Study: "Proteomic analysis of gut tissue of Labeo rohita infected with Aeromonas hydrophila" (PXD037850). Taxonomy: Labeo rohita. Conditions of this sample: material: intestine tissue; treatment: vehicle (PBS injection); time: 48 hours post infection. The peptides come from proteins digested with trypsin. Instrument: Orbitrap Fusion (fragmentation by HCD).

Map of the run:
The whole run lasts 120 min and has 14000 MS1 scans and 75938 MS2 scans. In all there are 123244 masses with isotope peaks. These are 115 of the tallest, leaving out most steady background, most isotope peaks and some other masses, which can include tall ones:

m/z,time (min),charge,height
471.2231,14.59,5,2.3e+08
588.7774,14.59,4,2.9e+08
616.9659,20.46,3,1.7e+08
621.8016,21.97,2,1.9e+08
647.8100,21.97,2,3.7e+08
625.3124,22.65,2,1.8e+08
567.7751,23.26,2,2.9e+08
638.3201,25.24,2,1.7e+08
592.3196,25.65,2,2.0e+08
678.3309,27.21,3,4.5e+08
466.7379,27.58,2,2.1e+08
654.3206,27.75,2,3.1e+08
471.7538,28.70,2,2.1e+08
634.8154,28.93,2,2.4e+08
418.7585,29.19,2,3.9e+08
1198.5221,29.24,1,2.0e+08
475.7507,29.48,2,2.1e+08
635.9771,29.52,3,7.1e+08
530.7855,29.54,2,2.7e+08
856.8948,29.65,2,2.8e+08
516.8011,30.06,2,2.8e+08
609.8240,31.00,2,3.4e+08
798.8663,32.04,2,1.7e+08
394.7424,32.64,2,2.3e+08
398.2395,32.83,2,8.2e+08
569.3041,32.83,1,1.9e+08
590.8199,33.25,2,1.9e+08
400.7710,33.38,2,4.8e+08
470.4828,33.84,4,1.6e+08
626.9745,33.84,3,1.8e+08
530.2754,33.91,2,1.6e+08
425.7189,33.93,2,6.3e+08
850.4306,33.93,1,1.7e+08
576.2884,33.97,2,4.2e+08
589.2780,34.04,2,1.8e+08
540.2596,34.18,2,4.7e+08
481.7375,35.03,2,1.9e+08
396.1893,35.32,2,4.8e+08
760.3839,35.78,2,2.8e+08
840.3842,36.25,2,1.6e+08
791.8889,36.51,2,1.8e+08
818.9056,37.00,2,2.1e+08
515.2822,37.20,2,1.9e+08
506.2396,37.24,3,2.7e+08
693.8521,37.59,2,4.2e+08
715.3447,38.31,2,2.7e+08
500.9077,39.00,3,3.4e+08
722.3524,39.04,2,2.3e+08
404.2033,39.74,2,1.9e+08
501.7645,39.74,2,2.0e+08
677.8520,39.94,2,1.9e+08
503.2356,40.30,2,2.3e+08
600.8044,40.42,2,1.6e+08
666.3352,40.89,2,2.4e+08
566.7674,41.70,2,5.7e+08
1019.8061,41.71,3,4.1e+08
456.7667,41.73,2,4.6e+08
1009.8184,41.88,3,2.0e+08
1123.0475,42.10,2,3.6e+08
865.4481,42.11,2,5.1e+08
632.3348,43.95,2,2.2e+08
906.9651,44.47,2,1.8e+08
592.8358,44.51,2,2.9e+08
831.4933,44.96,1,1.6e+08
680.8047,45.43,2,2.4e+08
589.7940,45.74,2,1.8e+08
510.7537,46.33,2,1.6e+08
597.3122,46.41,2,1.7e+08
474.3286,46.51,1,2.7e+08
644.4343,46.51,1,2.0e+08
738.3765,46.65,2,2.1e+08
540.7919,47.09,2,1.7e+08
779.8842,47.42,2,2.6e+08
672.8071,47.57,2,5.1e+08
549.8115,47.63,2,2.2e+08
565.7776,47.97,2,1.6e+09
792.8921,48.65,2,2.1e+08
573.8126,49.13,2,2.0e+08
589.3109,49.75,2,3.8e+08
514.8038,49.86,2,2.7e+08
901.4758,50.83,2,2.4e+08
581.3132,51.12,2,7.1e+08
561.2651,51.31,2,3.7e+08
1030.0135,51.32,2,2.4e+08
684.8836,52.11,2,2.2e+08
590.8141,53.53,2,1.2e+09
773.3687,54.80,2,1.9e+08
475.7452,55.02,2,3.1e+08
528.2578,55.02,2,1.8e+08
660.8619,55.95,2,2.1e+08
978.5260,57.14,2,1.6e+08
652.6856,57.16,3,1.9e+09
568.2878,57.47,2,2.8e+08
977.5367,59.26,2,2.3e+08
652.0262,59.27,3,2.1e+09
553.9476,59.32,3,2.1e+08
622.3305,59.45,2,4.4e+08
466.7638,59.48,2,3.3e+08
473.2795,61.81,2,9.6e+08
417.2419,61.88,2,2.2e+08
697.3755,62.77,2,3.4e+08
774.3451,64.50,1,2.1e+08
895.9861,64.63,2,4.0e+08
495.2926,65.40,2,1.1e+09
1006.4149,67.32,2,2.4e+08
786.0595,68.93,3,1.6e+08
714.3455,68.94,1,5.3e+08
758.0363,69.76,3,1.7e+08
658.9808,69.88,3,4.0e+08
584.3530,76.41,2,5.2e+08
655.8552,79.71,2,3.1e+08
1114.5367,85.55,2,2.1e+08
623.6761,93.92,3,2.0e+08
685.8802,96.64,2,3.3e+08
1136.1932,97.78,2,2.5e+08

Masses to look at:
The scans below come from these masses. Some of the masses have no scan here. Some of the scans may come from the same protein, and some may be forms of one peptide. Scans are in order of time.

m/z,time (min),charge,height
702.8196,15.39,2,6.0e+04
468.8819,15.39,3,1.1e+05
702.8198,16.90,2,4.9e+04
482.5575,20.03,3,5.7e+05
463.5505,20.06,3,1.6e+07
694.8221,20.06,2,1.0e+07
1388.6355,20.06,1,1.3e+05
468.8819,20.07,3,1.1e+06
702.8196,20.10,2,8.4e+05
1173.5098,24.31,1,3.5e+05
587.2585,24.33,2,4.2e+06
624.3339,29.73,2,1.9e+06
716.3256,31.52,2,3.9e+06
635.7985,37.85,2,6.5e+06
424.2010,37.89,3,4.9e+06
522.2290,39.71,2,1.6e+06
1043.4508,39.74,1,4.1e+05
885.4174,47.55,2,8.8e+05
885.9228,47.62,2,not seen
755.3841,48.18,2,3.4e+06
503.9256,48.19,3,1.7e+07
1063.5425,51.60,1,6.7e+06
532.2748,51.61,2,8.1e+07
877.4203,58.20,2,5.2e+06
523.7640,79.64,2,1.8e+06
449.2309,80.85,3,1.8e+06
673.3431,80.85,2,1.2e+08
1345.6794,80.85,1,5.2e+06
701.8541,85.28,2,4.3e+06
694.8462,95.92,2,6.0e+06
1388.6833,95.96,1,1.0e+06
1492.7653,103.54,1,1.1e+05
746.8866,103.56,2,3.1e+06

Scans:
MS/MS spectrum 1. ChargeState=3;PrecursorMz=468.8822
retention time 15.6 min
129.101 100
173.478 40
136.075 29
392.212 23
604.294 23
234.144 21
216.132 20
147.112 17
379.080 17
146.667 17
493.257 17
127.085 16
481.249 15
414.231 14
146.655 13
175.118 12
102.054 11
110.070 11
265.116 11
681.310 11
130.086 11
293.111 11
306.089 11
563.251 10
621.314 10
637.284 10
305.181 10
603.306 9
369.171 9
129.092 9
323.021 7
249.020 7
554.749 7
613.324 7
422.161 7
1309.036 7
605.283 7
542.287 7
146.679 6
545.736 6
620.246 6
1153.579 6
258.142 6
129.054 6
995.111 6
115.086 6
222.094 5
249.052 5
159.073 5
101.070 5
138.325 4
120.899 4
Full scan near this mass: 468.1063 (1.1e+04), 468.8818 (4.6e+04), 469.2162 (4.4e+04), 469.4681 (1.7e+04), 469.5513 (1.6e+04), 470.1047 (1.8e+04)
Fragment ions:
147.112: y1 +K
234.144: y2 +S
305.181: y3 +A
392.212: y4 +S
493.257: y5 +T
621.314: y6 +Q
216.132: b2 +SK
637.284: b5 +YEE
129.101: y1-H2O
130.086: y1-NH3
603.306: y6-H2O
604.294: y6-NH3
620.246: b5-NH3
101.070: imm(Q)
102.054: imm(E)
136.075: imm(Y)
Peptide candidates:
1. SKYEEM[Oxidation]QTSASK, 99%

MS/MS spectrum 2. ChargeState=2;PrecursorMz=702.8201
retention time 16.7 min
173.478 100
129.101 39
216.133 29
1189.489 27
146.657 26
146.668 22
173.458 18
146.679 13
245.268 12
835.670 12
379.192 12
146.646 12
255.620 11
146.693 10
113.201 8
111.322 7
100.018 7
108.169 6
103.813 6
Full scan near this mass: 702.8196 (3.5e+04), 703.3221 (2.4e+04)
Fragment ions:
1189.489: y10
216.133: b2 +SK
379.192: b3 +Y
129.101: y1-H2O
Peptide candidates:
1. SKYEEM[Oxidation]QTSASK, 60%

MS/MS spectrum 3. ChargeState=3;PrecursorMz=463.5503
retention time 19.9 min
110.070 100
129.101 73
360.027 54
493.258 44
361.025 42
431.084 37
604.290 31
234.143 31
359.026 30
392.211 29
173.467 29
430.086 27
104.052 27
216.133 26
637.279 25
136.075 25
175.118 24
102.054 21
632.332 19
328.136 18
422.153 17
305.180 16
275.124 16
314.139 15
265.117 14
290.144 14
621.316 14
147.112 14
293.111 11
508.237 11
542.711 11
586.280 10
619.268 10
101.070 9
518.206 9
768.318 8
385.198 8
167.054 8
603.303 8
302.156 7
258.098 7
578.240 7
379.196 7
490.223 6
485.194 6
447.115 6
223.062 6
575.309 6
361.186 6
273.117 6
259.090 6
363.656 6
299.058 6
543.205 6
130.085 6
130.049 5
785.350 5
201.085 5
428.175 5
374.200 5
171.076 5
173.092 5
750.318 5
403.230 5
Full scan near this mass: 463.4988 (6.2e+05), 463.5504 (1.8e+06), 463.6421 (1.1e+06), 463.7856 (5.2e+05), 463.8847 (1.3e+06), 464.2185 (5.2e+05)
Compared with scan 1, this peptide measures about 16.00 Da lighter. Recurring here: that scan's b2, b5, y1, y2, y3, y4, y5 and y6.
Fragment ions:
147.112: y1 +K
234.143: y2 +S
305.180: y3 +A
392.211: y4 +S
493.258: y5 +T
621.316: y6 +Q
216.133: b2 +SK
379.196: b3 +Y
508.237: b4 +E
637.279: b5 +E
768.318: b6 +M
129.101: y1-H2O
130.085: y1-NH3
374.200: y4-H2O
603.303: y6-H2O
604.290: y6-NH3
302.156: y6-H2O^2
361.186: b3-H2O
490.223: b4-H2O
619.268: b5-H2O
422.153: YEE internal
101.070: imm(Q)
102.054: imm(E)
104.052: imm(M)
136.075: imm(Y)
Peptide candidates:
1. SKYEEMQTSASK, 99%

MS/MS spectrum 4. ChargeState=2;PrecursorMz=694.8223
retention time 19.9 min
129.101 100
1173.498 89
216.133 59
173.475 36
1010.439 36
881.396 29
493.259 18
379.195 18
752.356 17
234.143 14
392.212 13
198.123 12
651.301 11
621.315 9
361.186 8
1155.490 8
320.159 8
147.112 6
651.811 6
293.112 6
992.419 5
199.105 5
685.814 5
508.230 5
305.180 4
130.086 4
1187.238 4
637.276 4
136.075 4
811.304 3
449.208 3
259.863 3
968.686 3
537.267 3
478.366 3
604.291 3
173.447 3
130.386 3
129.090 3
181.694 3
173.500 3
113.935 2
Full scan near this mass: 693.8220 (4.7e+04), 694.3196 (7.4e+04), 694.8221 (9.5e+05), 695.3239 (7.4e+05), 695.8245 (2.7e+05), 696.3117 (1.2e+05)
The same neutral mass as scan 3, in a different charge state and at about the same time. The peaks in common include that scan's b3, b5, y1, y2, y3, y4, y5 and y6.
Fragment ions:
147.112: y1 +K
234.143: y2 +S
305.180: y3 +A
392.212: y4 +S
493.259: y5 +T
621.315: y6 +Q
752.356: y7 +M
881.396: y8 +E
1010.439: y9 +E
1173.498: y10 +Y
651.301: y11^2 +K
216.133: b2 +SK
379.195: b3 +Y
637.276: b5 +EE
1155.490: b10
129.101: y1-H2O
130.086: y1-NH3
604.291: y6-NH3
992.419: y9-H2O
198.123: b2-H2O
199.105: b2-NH3
361.186: b3-H2O
685.814: p-H2O^2
293.112: YE internal
136.075: imm(Y)
Peptide candidates:
1. SKYEEMQTSASK, 99%

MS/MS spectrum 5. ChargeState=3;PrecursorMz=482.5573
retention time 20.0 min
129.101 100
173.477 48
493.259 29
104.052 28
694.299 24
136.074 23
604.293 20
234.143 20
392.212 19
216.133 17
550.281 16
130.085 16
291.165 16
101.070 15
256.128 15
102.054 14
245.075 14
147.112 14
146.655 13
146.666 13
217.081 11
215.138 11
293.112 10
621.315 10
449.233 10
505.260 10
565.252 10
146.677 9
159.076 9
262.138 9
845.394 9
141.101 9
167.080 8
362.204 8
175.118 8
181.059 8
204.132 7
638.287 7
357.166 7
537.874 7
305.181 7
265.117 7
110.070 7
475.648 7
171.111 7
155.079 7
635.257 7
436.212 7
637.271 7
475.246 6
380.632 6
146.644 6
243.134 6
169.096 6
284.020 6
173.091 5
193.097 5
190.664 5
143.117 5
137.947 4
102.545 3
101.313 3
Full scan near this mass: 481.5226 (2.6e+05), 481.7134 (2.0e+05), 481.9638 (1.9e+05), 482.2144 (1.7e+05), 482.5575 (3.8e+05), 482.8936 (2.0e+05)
Against scan 4, this peptide measures about 57.02 Da heavier. Shared peaks include that scan's y1, y2, y3, y4, y5 and y6. Shifted by that mass: scan 4's b3 to 436.212, b5 to 694.299.
Fragment ions:
147.112: y1 +K
234.143: y2 +S
305.181: y3 +A
392.212: y4 +S
493.259: y5 +T
621.315: y6 +Q
436.212: b3 +[Carbamidomethyl]-SKY
565.252: b4 +E
694.299: b5 +E
129.101: y1-H2O
130.085: y1-NH3
216.133: y2-H2O
475.246: y5-H2O
604.293: y6-NH3
256.128: b2-NH3
101.070: imm(Q)
102.054: imm(E)
104.052: imm(M)
136.074: imm(Y)
Peptide candidates:
1. [Carbamidomethyl]-SKYEEMQTSASK, 65%

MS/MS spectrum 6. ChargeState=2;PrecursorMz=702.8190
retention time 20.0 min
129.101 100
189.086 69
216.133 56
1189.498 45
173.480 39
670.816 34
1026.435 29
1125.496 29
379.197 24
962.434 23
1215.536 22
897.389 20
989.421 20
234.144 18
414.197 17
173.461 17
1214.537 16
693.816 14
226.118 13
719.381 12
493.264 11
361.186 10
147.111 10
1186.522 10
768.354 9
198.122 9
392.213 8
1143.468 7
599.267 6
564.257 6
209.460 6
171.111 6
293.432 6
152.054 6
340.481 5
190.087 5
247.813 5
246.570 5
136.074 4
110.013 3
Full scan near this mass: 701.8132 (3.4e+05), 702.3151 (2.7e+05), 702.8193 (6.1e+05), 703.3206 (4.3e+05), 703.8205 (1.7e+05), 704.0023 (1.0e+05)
The same neutral mass as scan 1, at another charge, but 4 min later. Recurring here: scan 1's b2, y1, y2, y4 and y5.
Fragment ions:
147.111: y1 +K
234.144: y2 +S
392.213: y4 +SA
493.264: y5 +T
768.354: y7 +M[Oxidation]Q
897.389: y8 +E
1026.435: y9 +E
1189.498: y10 +Y
216.133: b2 +SK
379.197: b3 +Y
129.101: y1-H2O
962.434: y9-CH4SO
1125.496: y10-CH4SO
198.122: b2-H2O
361.186: b3-H2O
670.816: p-CH4SO^2
693.816: p-H2O^2
136.074: imm(Y)
Peptide candidates:
1. SKYEEM[Oxidation]QTSASK, 99%

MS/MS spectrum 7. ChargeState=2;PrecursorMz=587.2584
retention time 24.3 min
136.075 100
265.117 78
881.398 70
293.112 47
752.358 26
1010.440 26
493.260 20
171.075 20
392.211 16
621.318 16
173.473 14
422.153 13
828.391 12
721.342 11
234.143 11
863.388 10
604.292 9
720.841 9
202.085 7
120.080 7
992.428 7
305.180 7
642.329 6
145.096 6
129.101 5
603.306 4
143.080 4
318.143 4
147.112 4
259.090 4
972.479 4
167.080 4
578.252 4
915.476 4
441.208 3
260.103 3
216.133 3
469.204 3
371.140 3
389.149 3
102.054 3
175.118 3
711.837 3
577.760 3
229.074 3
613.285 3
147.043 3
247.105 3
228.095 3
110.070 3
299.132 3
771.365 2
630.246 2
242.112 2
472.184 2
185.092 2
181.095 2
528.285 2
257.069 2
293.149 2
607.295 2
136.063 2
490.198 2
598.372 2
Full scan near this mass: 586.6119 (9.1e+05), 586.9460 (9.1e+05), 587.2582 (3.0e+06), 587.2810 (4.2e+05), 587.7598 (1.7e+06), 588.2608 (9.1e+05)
Compared with scan 3, the neutral mass is about 215.13 Da lighter. Recurring here: scan 3's y1, y2, y3, y4, y5 and y6. Moved by the same mass: that scan's b4 to 293.112 (b2 here), b5 to 422.153 (b3 here).
Fragment ions:
147.112: y1 +K
234.143: y2 +S
305.180: y3 +A
392.211: y4 +S
493.260: y5 +T
621.318: y6 +Q
752.358: y7 +M
881.398: y8 +E
1010.440: y9 +E
293.112: b2 +YE
422.153: b3 +E
129.101: y1-H2O
216.133: y2-H2O
603.306: y6-H2O
604.292: y6-NH3
863.388: y8-H2O
992.428: y9-H2O
265.117: a2
578.252: p-H2O^2
259.090: EE internal
260.103: MQ internal
389.149: EMQ internal
102.054: imm(E)
136.075: imm(Y)
Peptide candidates:
1. YEEMQTSASK, 99%

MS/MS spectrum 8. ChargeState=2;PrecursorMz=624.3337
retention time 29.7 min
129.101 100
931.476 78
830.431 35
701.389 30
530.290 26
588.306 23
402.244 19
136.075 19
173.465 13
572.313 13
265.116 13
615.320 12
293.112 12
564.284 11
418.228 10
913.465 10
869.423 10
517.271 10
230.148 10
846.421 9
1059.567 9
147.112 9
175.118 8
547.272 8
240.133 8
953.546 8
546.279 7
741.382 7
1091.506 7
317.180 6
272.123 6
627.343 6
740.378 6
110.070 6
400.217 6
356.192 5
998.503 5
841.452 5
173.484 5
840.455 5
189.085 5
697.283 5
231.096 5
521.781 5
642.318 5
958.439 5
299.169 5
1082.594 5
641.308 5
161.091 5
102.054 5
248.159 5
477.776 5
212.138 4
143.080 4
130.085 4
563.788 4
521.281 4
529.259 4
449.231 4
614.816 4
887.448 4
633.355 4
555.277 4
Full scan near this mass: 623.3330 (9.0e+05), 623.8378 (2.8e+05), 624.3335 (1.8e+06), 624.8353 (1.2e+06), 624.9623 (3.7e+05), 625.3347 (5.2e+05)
Fragment ions:
175.118: y1 +R
402.244: y3 +LN
517.271: y4 +D
588.306: y5 +A
701.389: y6 +I
830.431: y7 +E
931.476: y8 +T
1059.567: y9 +K
530.290: y9^2
189.085: b2 +ST
317.180: b3 +K
418.228: b4 +T
547.272: b5 +E
846.421: b8 +IAD
913.465: y8-H2O
521.281: y9-H2O^2
521.781: y9-NH3^2
299.169: b3-H2O
400.217: b4-H2O
529.259: b5-H2O
161.091: a2
615.320: p-H2O^2
212.138: TK-H2O internal
230.148: TK internal
231.096: TE internal
102.054: imm(E)
Peptide candidates:
1. STKTEIADLNR, 99%
Further peaks fit a co-eluting peptide: YELGRPPANTK, 2+, precursor 623.33. Ions: y1 147.112, y2 248.159, b2 293.112, y6 627.343, y9 953.546, b9 998.503, y10 1082.594

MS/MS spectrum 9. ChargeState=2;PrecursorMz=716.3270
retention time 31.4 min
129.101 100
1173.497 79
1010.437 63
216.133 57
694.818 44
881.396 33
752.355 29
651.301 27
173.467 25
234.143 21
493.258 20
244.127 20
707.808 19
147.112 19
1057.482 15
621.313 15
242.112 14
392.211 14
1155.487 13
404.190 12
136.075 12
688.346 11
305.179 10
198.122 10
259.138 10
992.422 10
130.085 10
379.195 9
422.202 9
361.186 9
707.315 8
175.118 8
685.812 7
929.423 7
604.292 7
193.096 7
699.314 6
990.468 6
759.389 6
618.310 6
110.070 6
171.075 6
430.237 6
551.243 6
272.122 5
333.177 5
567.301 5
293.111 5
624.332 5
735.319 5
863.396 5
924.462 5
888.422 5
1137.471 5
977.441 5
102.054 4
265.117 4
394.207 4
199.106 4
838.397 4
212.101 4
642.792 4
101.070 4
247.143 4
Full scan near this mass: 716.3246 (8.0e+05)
Compared with scan 4, the neutral mass is about 43.01 Da heavier. Shared peaks include scan 4's y4, y5, y6, y7, y8, y9, y10 and y11^2. Shifted by that mass: that scan's b2 to 259.138, b3 to 422.202.
Fragment ions:
147.112: y1 +K
234.143: y2 +S
305.179: y3 +A
392.211: y4 +S
493.258: y5 +T
621.313: y6 +Q
752.355: y7 +M
881.396: y8 +E
1010.437: y9 +E
1173.497: y10 +Y
651.301: y11^2 +K
259.138: b2 +[Carbamyl]-SK
422.202: b3 +Y
551.243: b4 +E
129.101: y1-H2O
130.085: y1-NH3
216.133: y2-H2O
604.292: y6-NH3
992.422: y9-H2O
1155.487: y10-H2O
642.792: y11-NH3^2
242.112: b2-NH3
404.190: b3-H2O
394.207: a3
707.315: p-H2O^2
707.808: p-NH3^2
265.117: YE-CO internal
293.111: YE internal
101.070: imm(Q)
102.054: imm(E)
136.075: imm(Y)
Peptide candidates:
1. [Carbamyl]-SKYEEMQTSASK, 90%

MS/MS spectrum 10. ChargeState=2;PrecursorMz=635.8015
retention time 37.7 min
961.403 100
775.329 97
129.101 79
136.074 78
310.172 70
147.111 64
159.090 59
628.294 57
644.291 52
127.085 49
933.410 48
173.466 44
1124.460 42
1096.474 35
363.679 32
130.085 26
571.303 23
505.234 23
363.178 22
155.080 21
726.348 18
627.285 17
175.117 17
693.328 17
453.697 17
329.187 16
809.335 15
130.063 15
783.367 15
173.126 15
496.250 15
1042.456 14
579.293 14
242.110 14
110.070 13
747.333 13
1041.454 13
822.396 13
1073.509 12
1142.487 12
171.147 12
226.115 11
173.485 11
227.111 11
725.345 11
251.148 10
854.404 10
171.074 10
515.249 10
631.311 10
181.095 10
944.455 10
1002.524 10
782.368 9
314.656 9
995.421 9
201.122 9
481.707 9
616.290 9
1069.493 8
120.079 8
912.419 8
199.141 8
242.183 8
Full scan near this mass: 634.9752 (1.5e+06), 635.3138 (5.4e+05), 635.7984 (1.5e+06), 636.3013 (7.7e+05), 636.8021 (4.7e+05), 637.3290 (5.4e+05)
Fragment ions:
147.111: y1 +K
310.172: y2 +Y
496.250: y3 +W
627.285: y4 +M
515.249: b5
644.291: b6 +E
775.329: b7 +M
961.403: b8 +W
1124.460: b9 +Y
129.101: y1-H2O
130.085: y1-NH3
227.111: b2-NH3
747.333: a7
933.410: a8
1096.474: a9
136.074: imm(Y)
159.090: imm(W)
Peptide candidates:
1. SRAEAEMWYK, 99%

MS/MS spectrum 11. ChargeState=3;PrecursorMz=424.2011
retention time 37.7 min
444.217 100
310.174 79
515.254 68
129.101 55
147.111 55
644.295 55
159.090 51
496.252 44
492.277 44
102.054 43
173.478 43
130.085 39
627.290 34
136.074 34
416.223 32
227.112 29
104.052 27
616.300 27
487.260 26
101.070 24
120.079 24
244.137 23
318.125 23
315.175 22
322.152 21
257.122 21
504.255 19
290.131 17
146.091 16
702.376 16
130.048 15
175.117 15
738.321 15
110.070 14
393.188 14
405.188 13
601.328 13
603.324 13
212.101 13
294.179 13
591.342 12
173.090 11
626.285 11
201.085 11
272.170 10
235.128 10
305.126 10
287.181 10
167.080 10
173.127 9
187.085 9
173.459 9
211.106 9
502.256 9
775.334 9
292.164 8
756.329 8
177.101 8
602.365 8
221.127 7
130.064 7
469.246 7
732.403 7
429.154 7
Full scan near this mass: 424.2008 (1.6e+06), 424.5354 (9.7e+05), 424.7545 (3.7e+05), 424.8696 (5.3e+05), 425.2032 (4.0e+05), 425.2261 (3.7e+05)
Same neutral mass as scan 10, in a different charge state and at about the same time. Shared peaks include scan 10's b5, b6, b7, y1, y2, y3 and y4.
Fragment ions:
147.111: y1 +K
310.174: y2 +Y
496.252: y3 +W
627.290: y4 +M
756.329: y5 +E
244.137: b2 +SR
315.175: b3 +A
444.217: b4 +E
515.254: b5 +A
644.295: b6 +E
775.334: b7 +M
129.101: y1-H2O
130.085: y1-NH3
292.164: y2-H2O
738.321: y5-H2O
227.112: b2-NH3
626.285: b6-H2O
287.181: a3
416.223: a4
487.260: a5
616.300: a6
173.090: AE-CO internal
201.085: AE internal
290.131: MW-CO internal
318.125: MW internal
102.054: imm(E)
104.052: imm(M)
136.074: imm(Y)
159.090: imm(W)
Peptide candidates:
1. SRAEAEMWYK, 99%

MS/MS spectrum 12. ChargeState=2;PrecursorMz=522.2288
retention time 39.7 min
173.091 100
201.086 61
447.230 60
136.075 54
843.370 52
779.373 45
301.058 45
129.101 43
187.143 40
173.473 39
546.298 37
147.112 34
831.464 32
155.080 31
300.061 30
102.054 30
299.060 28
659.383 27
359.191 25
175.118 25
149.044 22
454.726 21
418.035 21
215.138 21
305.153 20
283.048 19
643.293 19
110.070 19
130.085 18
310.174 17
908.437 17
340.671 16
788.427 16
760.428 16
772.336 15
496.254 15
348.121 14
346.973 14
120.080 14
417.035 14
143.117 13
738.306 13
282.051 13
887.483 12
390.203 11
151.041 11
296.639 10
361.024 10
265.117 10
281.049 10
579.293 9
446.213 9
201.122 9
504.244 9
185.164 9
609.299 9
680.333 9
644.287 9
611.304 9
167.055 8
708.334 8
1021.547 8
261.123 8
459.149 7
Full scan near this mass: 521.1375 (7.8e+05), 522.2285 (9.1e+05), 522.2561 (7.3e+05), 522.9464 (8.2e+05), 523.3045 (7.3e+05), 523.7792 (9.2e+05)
Compared with scan 11, the neutral mass is about 227.14 Da lighter. Recurring here: scan 11's y1, y2 and y3.
Fragment ions:
147.112: y1 +K
310.174: y2 +Y
496.254: y3 +W
643.293: y4 +M[Oxidation]
772.336: y5 +E
843.370: y6 +A
201.086: b2 +AE
129.101: y1-H2O
130.085: y1-NH3
579.293: y4-CH4SO
708.334: y5-CH4SO
779.373: y6-CH4SO
173.091: a2
348.121: AEM[Oxidation] internal
102.054: imm(E)
136.075: imm(Y)
Peptide candidates:
1. AEAEM[Oxidation]WYK, 99%

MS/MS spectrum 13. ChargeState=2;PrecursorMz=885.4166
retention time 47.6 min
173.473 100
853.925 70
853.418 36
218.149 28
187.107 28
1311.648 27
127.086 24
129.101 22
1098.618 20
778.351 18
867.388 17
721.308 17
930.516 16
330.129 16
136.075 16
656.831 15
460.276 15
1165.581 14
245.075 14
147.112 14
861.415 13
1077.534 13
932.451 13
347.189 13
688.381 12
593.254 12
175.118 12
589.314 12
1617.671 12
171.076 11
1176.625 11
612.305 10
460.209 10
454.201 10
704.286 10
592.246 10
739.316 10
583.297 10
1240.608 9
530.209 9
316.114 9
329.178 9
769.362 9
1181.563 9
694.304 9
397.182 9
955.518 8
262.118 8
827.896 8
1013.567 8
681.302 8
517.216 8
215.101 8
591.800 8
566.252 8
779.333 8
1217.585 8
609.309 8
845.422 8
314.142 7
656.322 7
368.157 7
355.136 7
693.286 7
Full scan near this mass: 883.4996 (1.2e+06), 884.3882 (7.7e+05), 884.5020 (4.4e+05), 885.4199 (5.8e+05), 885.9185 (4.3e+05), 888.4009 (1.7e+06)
Fragment ions:
147.112: y1 +K
218.149: y2 +A
347.189: y3 +E
460.276: y4 +L
589.314: y5 +E
688.381: y6 +V
930.516: y8 +NK
1240.608: y10 +YM[Oxidation]
1311.648: y11 +A
656.322: y11^2
827.896: y14^2 +VDE
215.101: b2 +DV
330.129: b3 +D
530.209: b5 +EA
129.101: y1-H2O
329.178: y3-H2O
612.305: y10-NH3^2
769.362: y13-H2O^2
187.107: a2
316.114: DEA internal
136.075: imm(Y)
Peptide candidates:
1. DVDEAYM[Oxidation]NKVELEAK, 99%

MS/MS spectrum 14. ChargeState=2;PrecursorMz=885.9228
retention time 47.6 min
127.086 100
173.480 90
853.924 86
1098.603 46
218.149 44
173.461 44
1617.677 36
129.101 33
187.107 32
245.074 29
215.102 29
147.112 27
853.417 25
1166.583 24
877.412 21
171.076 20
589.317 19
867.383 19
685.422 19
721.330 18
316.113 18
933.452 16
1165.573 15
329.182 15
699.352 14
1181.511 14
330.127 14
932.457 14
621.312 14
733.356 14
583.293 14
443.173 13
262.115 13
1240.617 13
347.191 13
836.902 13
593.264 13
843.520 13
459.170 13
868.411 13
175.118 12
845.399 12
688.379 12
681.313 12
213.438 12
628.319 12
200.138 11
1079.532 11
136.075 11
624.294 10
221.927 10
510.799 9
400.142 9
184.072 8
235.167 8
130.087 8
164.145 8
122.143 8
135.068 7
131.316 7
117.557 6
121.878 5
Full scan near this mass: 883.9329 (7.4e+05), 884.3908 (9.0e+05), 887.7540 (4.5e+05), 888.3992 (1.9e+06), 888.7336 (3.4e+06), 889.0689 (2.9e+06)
Fragment ions:
147.112: y1 +K
218.149: y2 +A
347.191: y3 +E
589.317: y5 +EL
688.379: y6 +V
1240.617: y10
215.102: b2 +DV
330.127: b3 +D
459.170: b4 +E
1181.511: b10
129.101: y1-H2O
130.087: y1-NH3
200.138: y2-H2O
329.182: y3-H2O
187.107: a2
853.417: p-CH4SO^2
316.113: DEA internal
136.075: imm(Y)
853.924: p-CH4SO^2 iso1
Peptide candidates:
1. DVDEAYM[Oxidation]NKVELEAK selected as M+1, 99%

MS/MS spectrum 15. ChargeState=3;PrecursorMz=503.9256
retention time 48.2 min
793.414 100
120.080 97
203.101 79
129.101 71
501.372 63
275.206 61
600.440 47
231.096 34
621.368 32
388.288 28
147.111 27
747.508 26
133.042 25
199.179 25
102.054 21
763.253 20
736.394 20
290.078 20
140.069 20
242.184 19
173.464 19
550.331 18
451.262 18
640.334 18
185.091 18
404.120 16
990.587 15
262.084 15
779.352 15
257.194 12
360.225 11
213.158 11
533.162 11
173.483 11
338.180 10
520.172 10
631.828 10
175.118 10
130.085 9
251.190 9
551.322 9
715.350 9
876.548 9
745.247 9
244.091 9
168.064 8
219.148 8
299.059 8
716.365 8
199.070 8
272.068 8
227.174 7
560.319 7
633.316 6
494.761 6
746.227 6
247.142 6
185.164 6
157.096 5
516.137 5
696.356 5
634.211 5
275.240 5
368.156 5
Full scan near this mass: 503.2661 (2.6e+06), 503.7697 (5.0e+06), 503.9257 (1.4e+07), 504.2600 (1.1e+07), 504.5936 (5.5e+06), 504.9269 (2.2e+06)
Fragment ions:
147.111: y1 +K
275.206: y2 +K
388.288: y3 +I
501.372: y4 +L
251.190: y4^2
600.440: y5 +V
747.508: y6 +F
876.548: y7 +E
990.587: y8 +N
560.319: y9^2 +E
640.334: y10^2 +C[Carbamidomethyl]
231.096: b2 +TE
634.211: b5 +C[Carbamidomethyl]EN
763.253: b6 +E
129.101: y1-H2O
130.085: y1-NH3
257.194: y2-H2O
745.247: b6-H2O
746.227: b6-NH3
203.101: a2
185.164: VL-CO internal
199.179: LI-CO internal
213.158: VL internal
219.148: FV-CO internal
227.174: LI internal
242.184: IK internal
244.091: EN internal
247.142: FV internal
262.084: EC[Carbamidomethyl]-CO internal
272.068: EC[Carbamidomethyl]-H2O internal
290.078: EC[Carbamidomethyl] internal
360.225: FVL internal
404.120: C[Carbamidomethyl]EN internal
533.162: EC[Carbamidomethyl]EN internal
102.054: imm(E)
120.080: imm(F)
133.042: imm(C(cam))
Peptide candidates:
1. TEC[Carbamidomethyl]ENEFVLIKK, 99%

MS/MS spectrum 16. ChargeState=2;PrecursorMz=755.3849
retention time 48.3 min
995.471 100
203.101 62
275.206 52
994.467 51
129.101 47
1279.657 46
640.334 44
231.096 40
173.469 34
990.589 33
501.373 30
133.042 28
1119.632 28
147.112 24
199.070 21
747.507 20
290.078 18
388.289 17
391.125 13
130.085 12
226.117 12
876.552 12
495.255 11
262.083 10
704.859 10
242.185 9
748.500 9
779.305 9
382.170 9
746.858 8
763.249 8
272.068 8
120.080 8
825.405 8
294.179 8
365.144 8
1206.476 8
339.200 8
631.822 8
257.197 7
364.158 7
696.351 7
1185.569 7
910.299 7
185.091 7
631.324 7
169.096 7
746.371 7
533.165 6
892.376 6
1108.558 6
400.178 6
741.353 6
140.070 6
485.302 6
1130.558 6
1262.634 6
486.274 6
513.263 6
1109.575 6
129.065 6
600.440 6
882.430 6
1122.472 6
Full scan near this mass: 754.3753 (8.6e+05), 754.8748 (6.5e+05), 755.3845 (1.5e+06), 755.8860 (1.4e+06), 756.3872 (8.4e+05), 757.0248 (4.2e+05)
Same neutral mass as scan 15, in a different charge state and at about the same time. Recurring here: scan 15's y2, y3, y4, y5, y6, y7, y8 and y10^2.
Fragment ions:
147.112: y1 +K
275.206: y2 +K
388.289: y3 +I
501.373: y4 +L
600.440: y5 +V
747.507: y6 +F
876.552: y7 +E
990.589: y8 +N
1119.632: y9 +E
1279.657: y10 +C[Carbamidomethyl]
640.334: y10^2
704.859: y11^2 +E
231.096: b2 +TE
391.125: b3 +C[Carbamidomethyl]
763.249: b6 +ENE
1122.472: b9 +FVL
129.101: y1-H2O
130.085: y1-NH3
257.197: y2-H2O
1262.634: y10-NH3
631.324: y10-H2O^2
631.822: y10-NH3^2
203.101: a2
746.371: p-H2O^2
746.858: p-NH3^2
242.185: IK internal
262.083: EC[Carbamidomethyl]-CO internal
272.068: EC[Carbamidomethyl]-H2O internal
290.078: EC[Carbamidomethyl] internal
533.165: EC[Carbamidomethyl]EN internal
120.080: imm(F)
133.042: imm(C(cam))
Peptide candidates:
1. TEC[Carbamidomethyl]ENEFVLIKK, 99%

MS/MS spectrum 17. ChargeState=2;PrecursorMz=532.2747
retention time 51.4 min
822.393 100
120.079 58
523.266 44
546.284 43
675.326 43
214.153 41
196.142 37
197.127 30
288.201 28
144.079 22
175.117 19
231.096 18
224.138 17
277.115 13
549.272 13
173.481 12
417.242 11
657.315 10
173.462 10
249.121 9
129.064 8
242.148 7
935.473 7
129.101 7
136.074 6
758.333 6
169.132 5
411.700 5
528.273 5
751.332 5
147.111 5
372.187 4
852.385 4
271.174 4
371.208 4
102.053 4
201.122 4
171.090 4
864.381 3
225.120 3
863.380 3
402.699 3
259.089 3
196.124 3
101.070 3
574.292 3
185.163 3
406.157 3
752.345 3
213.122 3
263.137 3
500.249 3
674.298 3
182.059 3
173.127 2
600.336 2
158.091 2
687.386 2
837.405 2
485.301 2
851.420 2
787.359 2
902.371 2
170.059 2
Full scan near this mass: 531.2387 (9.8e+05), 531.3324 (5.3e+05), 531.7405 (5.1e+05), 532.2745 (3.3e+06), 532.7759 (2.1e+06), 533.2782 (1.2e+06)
Fragment ions:
175.117: y1 +R
288.201: y2 +I
417.242: y3 +E
546.284: y4 +E
675.326: y5 +E
822.393: y6 +F
411.700: y6^2
935.473: y7 +I
242.148: b2 +QI
158.091: y1-NH3
271.174: y2-NH3
528.273: y4-H2O
657.315: y5-H2O
402.699: y6-H2O^2
224.138: b2-H2O
225.120: b2-NH3
371.208: b3-H2O
372.187: b3-NH3
500.249: b4-H2O
758.333: b6-H2O
101.070: a1
214.153: a2
523.266: p-H2O^2
231.096: EE-CO internal
249.121: FE-CO internal
259.089: EE internal
277.115: FE internal
406.157: FEE internal
102.053: imm(E)
120.079: imm(F)
Peptide candidates:
1. QIFEEEIR, 99%

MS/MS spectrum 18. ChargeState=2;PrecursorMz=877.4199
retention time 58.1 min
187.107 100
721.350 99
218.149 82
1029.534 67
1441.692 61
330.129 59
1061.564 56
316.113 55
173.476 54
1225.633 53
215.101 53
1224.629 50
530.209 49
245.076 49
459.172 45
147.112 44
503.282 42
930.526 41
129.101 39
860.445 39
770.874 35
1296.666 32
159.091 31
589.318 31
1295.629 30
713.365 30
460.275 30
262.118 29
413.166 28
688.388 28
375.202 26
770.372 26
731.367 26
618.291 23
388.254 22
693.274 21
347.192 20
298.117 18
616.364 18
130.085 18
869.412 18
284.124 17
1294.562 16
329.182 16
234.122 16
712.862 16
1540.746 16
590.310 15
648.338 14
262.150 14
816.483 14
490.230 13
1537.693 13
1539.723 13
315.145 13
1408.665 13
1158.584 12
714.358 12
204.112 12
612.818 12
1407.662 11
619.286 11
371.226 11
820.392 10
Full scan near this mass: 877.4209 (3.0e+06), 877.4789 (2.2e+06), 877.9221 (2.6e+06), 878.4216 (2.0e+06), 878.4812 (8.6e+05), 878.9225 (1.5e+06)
Compared with scan 13, this peptide measures about 15.99 Da lighter. Recurring here: that scan's b5, y1, y2, y3, y4, y5, y6 and y8. Shifted by that mass, divided by the ion's charge: that scan's y10 to 1224.629, y11^2 to 648.338.
Fragment ions:
147.112: y1 +K
218.149: y2 +A
347.192: y3 +E
460.275: y4 +L
589.318: y5 +E
688.388: y6 +V
816.483: y7 +K
930.526: y8 +N
1061.564: y9 +M
1224.629: y10 +Y
612.818: y10^2
648.338: y11^2 +A
712.862: y12^2 +E
1539.723: y13 +D
770.372: y13^2
215.101: b2 +DV
330.129: b3 +D
459.172: b4 +E
530.209: b5 +A
693.274: b6 +Y
1294.562: b11
129.101: y1-H2O
130.085: y1-NH3
329.182: y3-H2O
187.107: a2
245.076: DE internal
316.113: DEA internal
770.874: y13^2 iso1
1225.633: y10 iso1
Peptide candidates:
1. DVDEAYMNKVELEAK, 99%

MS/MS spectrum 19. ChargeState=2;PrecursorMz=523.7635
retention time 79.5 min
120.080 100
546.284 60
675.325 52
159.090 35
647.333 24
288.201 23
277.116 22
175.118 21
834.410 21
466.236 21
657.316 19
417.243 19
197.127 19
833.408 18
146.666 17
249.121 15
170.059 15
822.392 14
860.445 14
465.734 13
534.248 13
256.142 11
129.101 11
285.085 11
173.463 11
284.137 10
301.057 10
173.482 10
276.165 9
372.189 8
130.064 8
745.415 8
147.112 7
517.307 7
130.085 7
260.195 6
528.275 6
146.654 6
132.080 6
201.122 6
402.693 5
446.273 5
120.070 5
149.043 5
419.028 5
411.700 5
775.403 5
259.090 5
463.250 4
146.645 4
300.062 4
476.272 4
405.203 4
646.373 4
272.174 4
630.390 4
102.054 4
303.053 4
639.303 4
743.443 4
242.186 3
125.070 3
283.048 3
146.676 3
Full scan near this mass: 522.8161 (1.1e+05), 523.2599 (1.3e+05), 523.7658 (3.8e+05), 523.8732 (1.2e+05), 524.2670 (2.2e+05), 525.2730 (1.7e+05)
Compared with scan 17, the neutral mass is about 17.02 Da lighter. Shared peaks include scan 17's y1, y2, y3, y4, y5, y6 and y6^2.
Fragment ions:
175.118: y1 +R
288.201: y2 +I
417.243: y3 +E
546.284: y4 +E
675.325: y5 +E
822.392: y6 +F
411.700: y6^2
372.189: b3 +[Gln->pyro-Glu]-QIF
528.275: y4-H2O
657.316: y5-H2O
402.693: y6-H2O^2
197.127: a2
249.121: FE-CO internal
259.090: EE internal
277.116: FE internal
102.054: imm(E)
120.080: imm(F)
Peptide candidates:
1. [Gln->pyro-Glu]-QIFEEEIR, 99%

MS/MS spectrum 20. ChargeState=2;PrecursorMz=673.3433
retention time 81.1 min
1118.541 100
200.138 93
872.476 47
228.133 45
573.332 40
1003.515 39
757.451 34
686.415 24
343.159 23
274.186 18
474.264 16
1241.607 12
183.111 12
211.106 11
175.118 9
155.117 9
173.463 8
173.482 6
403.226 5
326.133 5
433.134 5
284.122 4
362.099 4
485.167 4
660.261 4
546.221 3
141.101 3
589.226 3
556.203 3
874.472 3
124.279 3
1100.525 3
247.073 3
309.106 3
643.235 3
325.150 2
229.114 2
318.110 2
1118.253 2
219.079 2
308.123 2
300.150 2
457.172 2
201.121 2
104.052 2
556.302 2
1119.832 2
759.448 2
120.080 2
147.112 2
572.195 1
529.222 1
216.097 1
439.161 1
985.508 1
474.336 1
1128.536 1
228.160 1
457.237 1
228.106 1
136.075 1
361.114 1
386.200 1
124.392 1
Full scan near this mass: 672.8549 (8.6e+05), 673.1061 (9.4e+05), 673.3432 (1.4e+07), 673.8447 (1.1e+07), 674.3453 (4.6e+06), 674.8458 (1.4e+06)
Fragment ions:
175.118: y1 +R
274.186: y2 +V
403.226: y3 +E
474.264: y4 +A
573.332: y5 +V
686.415: y6 +I
757.451: y7 +A
872.476: y8 +D
1003.515: y9 +M
1118.541: y10 +D
228.133: b2 +NL
343.159: b3 +D
589.226: b5 +MD
660.261: b6 +A
386.200: y3-NH3
457.237: y4-NH3
556.302: y5-NH3
985.508: y9-H2O
1100.525: y10-H2O
211.106: b2-NH3
325.150: b3-H2O
326.133: b3-NH3
457.172: b4-NH3
572.195: b5-NH3
643.235: b6-NH3
200.138: a2
219.079: DM-CO internal
247.073: DM internal
300.150: DAI internal
318.110: MDA internal
362.099: DMD internal
433.134: DMDA internal
104.052: imm(M)
Peptide candidates:
1. NLDMDAIVAEVR, 99%

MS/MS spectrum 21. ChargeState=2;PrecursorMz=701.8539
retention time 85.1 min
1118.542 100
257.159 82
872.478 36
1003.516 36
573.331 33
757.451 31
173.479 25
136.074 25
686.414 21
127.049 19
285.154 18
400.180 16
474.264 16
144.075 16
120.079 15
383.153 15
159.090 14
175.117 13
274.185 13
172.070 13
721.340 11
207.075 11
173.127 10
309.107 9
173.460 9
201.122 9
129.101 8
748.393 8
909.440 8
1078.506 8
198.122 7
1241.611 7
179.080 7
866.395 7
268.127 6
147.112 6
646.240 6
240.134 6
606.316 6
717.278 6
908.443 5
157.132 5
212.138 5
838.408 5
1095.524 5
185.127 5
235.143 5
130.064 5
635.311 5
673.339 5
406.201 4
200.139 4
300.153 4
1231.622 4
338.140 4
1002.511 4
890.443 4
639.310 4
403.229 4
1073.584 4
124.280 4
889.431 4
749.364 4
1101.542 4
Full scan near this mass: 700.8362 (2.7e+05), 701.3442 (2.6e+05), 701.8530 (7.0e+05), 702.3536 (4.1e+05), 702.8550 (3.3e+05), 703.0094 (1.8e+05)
Relative to scan 20, the neutral mass is about 57.02 Da heavier. Shared peaks include scan 20's y3, y4, y5, y6, y7, y8, y9 and y10. Moved by the same mass: scan 20's b2 to 285.154, b3 to 400.180, b5 to 646.240, b6 to 717.278.
Fragment ions:
175.117: y1 +R
274.185: y2 +V
403.229: y3 +E
474.264: y4 +A
573.331: y5 +V
686.414: y6 +I
757.451: y7 +A
872.478: y8 +D
1003.516: y9 +M
1118.542: y10 +D
1231.622: y11 +L
172.070: b1 +[Carbamidomethyl]-N
285.154: b2 +L
400.180: b3 +D
646.240: b5 +MD
717.278: b6 +A
268.127: b2-NH3
383.153: b3-NH3
144.075: a1
257.159: a2
157.132: AI-CO internal
185.127: AI internal
300.153: DAI internal
Peptide candidates:
1. [Carbamidomethyl]-NLDMDAIVAEVR, 85%

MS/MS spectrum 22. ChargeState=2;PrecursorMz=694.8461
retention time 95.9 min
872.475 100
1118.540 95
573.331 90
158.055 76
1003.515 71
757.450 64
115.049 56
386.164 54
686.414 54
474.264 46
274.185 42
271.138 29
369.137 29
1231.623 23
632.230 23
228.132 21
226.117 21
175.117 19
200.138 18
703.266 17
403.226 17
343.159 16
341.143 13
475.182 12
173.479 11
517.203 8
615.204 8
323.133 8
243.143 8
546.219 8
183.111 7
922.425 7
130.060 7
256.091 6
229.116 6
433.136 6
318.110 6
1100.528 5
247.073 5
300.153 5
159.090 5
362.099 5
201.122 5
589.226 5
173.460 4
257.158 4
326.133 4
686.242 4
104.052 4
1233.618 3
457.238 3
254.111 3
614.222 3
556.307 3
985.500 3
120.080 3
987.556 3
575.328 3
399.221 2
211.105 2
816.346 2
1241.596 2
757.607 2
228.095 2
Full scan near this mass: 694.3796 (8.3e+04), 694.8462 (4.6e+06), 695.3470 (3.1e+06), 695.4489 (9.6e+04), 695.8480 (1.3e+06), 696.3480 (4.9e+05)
Relative to scan 21, the neutral mass is about 14.02 Da lighter. Recurring here: that scan's y4, y5, y6, y7, y8, y9, y10 and y11. Moved by the same mass: that scan's b1 to 158.055, b2 to 271.138, b3 to 386.164, b5 to 632.230, b6 to 703.266.
Fragment ions:
175.117: y1 +R
274.185: y2 +V
403.226: y3 +E
474.264: y4 +A
573.331: y5 +V
686.414: y6 +I
757.450: y7 +A
872.475: y8 +D
1003.515: y9 +M
1118.540: y10 +D
1231.623: y11 +L
158.055: b1 +[Carbamyl]-N
271.138: b2 +L
386.164: b3 +D
517.203: b4 +M
632.230: b5 +D
703.266: b6 +A
816.346: b7 +I
257.158: y2-NH3
457.238: y4-NH3
556.307: y5-NH3
985.500: y9-H2O
1100.528: y10-H2O
254.111: b2-NH3
369.137: b3-NH3
614.222: b5-H2O
615.204: b5-NH3
686.242: b6-NH3
130.060: a1
243.143: a2
201.122: LD-CO internal
229.116: LD internal
247.073: DM internal
300.153: DAI internal
318.110: MDA internal
362.099: DMD internal
399.221: DAIV internal
433.136: DMDA internal
475.182: LDMD internal
104.052: imm(M)
Peptide candidates:
1. [Carbamyl]-NLDMDAIVAEVR, 85%

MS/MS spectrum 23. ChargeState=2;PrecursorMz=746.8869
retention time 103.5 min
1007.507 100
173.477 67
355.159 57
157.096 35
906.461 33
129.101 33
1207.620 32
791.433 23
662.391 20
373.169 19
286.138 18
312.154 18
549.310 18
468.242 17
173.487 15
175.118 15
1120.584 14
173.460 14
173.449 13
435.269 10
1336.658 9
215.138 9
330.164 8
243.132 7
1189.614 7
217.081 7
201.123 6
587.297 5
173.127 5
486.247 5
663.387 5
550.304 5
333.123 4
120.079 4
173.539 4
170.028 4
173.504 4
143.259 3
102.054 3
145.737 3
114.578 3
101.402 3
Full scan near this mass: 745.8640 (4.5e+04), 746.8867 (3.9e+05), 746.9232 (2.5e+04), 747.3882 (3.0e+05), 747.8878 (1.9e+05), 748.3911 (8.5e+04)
Fragment ions:
175.118: y1 +R
435.269: y3 +FL
549.310: y4 +N
662.391: y5 +I
791.433: y6 +E
906.461: y7 +D
1007.507: y8 +T
1120.584: y9 +L
1207.620: y10 +S
1336.658: y11 +E
157.096: b1 +[Carbamyl]-L
286.138: b2 +E
373.169: b3 +S
486.247: b4 +L
587.297: b5 +T
1189.614: y10-H2O
355.159: b3-H2O
468.242: b4-H2O
129.101: a1
173.127: SL-CO internal
201.123: SL internal
215.138: LT internal
217.081: ES internal
243.132: EI internal
312.154: ESL-H2O internal
330.164: ESL internal
102.054: imm(E)
120.079: imm(F)
Peptide candidates:
1. [Carbamyl]-LESLTDEINFLR, 90%

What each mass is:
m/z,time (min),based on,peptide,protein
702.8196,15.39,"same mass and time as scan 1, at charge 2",SKYEEM[Oxidation]QTSASK,"Keratin, type II cytoskeletal 8 (A0ABQ8LGT7) (or a close relative)"
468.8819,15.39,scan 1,SKYEEM[Oxidation]QTSASK,"Keratin, type II cytoskeletal 8 (A0ABQ8LGT7) (or a close relative)"
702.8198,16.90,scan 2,SKYEEM[Oxidation]QTSASK (uncertain),"Keratin, type II cytoskeletal 8 (A0ABQ8LGT7) (or a close relative), if the peptide is right"
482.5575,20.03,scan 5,[Carbamidomethyl]-SKYEEMQTSASK (uncertain),"Keratin, type II cytoskeletal 8 (A0ABQ8LGT7) (or a close relative), if the peptide is right"
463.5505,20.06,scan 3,SKYEEMQTSASK,"Keratin, type II cytoskeletal 8 (A0ABQ8LGT7) (or a close relative)"
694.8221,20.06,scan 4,SKYEEMQTSASK,"Keratin, type II cytoskeletal 8 (A0ABQ8LGT7) (or a close relative)"
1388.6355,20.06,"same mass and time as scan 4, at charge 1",SKYEEMQTSASK,"Keratin, type II cytoskeletal 8 (A0ABQ8LGT7) (or a close relative)"
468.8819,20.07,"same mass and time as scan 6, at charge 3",SKYEEM[Oxidation]QTSASK,"Keratin, type II cytoskeletal 8 (A0ABQ8LGT7) (or a close relative)"
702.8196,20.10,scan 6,SKYEEM[Oxidation]QTSASK,"Keratin, type II cytoskeletal 8 (A0ABQ8LGT7) (or a close relative)"
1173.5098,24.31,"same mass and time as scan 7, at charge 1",YEEMQTSASK,"Keratin, type II cytoskeletal 8 (A0ABQ8LGT7) (or a close relative)"
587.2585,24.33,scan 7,YEEMQTSASK,"Keratin, type II cytoskeletal 8 (A0ABQ8LGT7) (or a close relative)"
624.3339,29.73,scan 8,STKTEIADLNR,"Keratin, type II cytoskeletal 8 (A0ABQ8LGT7) (or a close relative)"
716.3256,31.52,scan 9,[Carbamyl]-SKYEEMQTSASK,"Keratin, type II cytoskeletal 8 (A0ABQ8LGT7) (or a close relative)"
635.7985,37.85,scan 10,SRAEAEMWYK,"Keratin, type II cytoskeletal 8 (A0ABQ8LGT7) (or a close relative)"
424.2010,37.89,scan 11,SRAEAEMWYK,"Keratin, type II cytoskeletal 8 (A0ABQ8LGT7) (or a close relative)"
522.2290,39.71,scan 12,AEAEM[Oxidation]WYK,"Keratin, type II cytoskeletal 8 (A0ABQ8LGT7) (or a close relative)"
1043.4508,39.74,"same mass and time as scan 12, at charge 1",AEAEM[Oxidation]WYK,"Keratin, type II cytoskeletal 8 (A0ABQ8LGT7) (or a close relative)"
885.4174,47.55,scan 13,DVDEAYM[Oxidation]NKVELEAK,"Keratin, type II cytoskeletal 8 (A0ABQ8LGT7) (or a close relative)"
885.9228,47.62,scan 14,DVDEAYM[Oxidation]NKVELEAK selected as M+1,"Keratin, type II cytoskeletal 8 (A0ABQ8LGT7) (or a close relative)"
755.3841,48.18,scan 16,TEC[Carbamidomethyl]ENEFVLIKK,"Keratin, type II cytoskeletal 8 (A0ABQ8LGT7) (or a close relative)"
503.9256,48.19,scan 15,TEC[Carbamidomethyl]ENEFVLIKK,"Keratin, type II cytoskeletal 8 (A0ABQ8LGT7) (or a close relative)"
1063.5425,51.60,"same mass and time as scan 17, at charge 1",QIFEEEIR,"Keratin, type II cytoskeletal 8 (A0ABQ8LGT7) (or a close relative)"
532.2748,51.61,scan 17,QIFEEEIR,"Keratin, type II cytoskeletal 8 (A0ABQ8LGT7) (or a close relative)"
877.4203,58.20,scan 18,DVDEAYMNKVELEAK,"Keratin, type II cytoskeletal 8 (A0ABQ8LGT7) (or a close relative)"
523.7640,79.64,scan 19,[Gln->pyro-Glu]-QIFEEEIR,"Keratin, type II cytoskeletal 8 (A0ABQ8LGT7) (or a close relative)"
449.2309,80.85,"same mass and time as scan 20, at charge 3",NLDMDAIVAEVR,"Keratin, type II cytoskeletal 8 (A0ABQ8LGT7) (or a close relative)"
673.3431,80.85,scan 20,NLDMDAIVAEVR,"Keratin, type II cytoskeletal 8 (A0ABQ8LGT7) (or a close relative)"
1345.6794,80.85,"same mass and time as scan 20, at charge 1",NLDMDAIVAEVR,"Keratin, type II cytoskeletal 8 (A0ABQ8LGT7) (or a close relative)"
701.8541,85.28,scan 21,[Carbamidomethyl]-NLDMDAIVAEVR,"Keratin, type II cytoskeletal 8 (A0ABQ8LGT7) (or a close relative)"
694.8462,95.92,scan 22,[Carbamyl]-NLDMDAIVAEVR,"Keratin, type II cytoskeletal 8 (A0ABQ8LGT7) (or a close relative)"
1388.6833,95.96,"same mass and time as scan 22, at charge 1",[Carbamyl]-NLDMDAIVAEVR,"Keratin, type II cytoskeletal 8 (A0ABQ8LGT7) (or a close relative)"
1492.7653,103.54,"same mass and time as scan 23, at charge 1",[Carbamyl]-LESLTDEINFLR,"Keratin, type II cytoskeletal 8 (A0ABQ8LGT7) (or a close relative)"
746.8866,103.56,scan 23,[Carbamyl]-LESLTDEINFLR,"Keratin, type II cytoskeletal 8 (A0ABQ8LGT7) (or a close relative)"

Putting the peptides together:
- Scans 1, 3, 4, 6, 7, 8, 9, 10, 11, 12, 13, 14, 15, 16, 17, 18, 19, 20, 21, 22 and 23: 10 peptides of Keratin, type II cytoskeletal 8 (H4Q32_015947, A0ABQ8LGT7). These scans cover residues 266-312, 332-343, 353-374 and 381-391 of its 587 residues. Scans 2 and 5 may belong here too.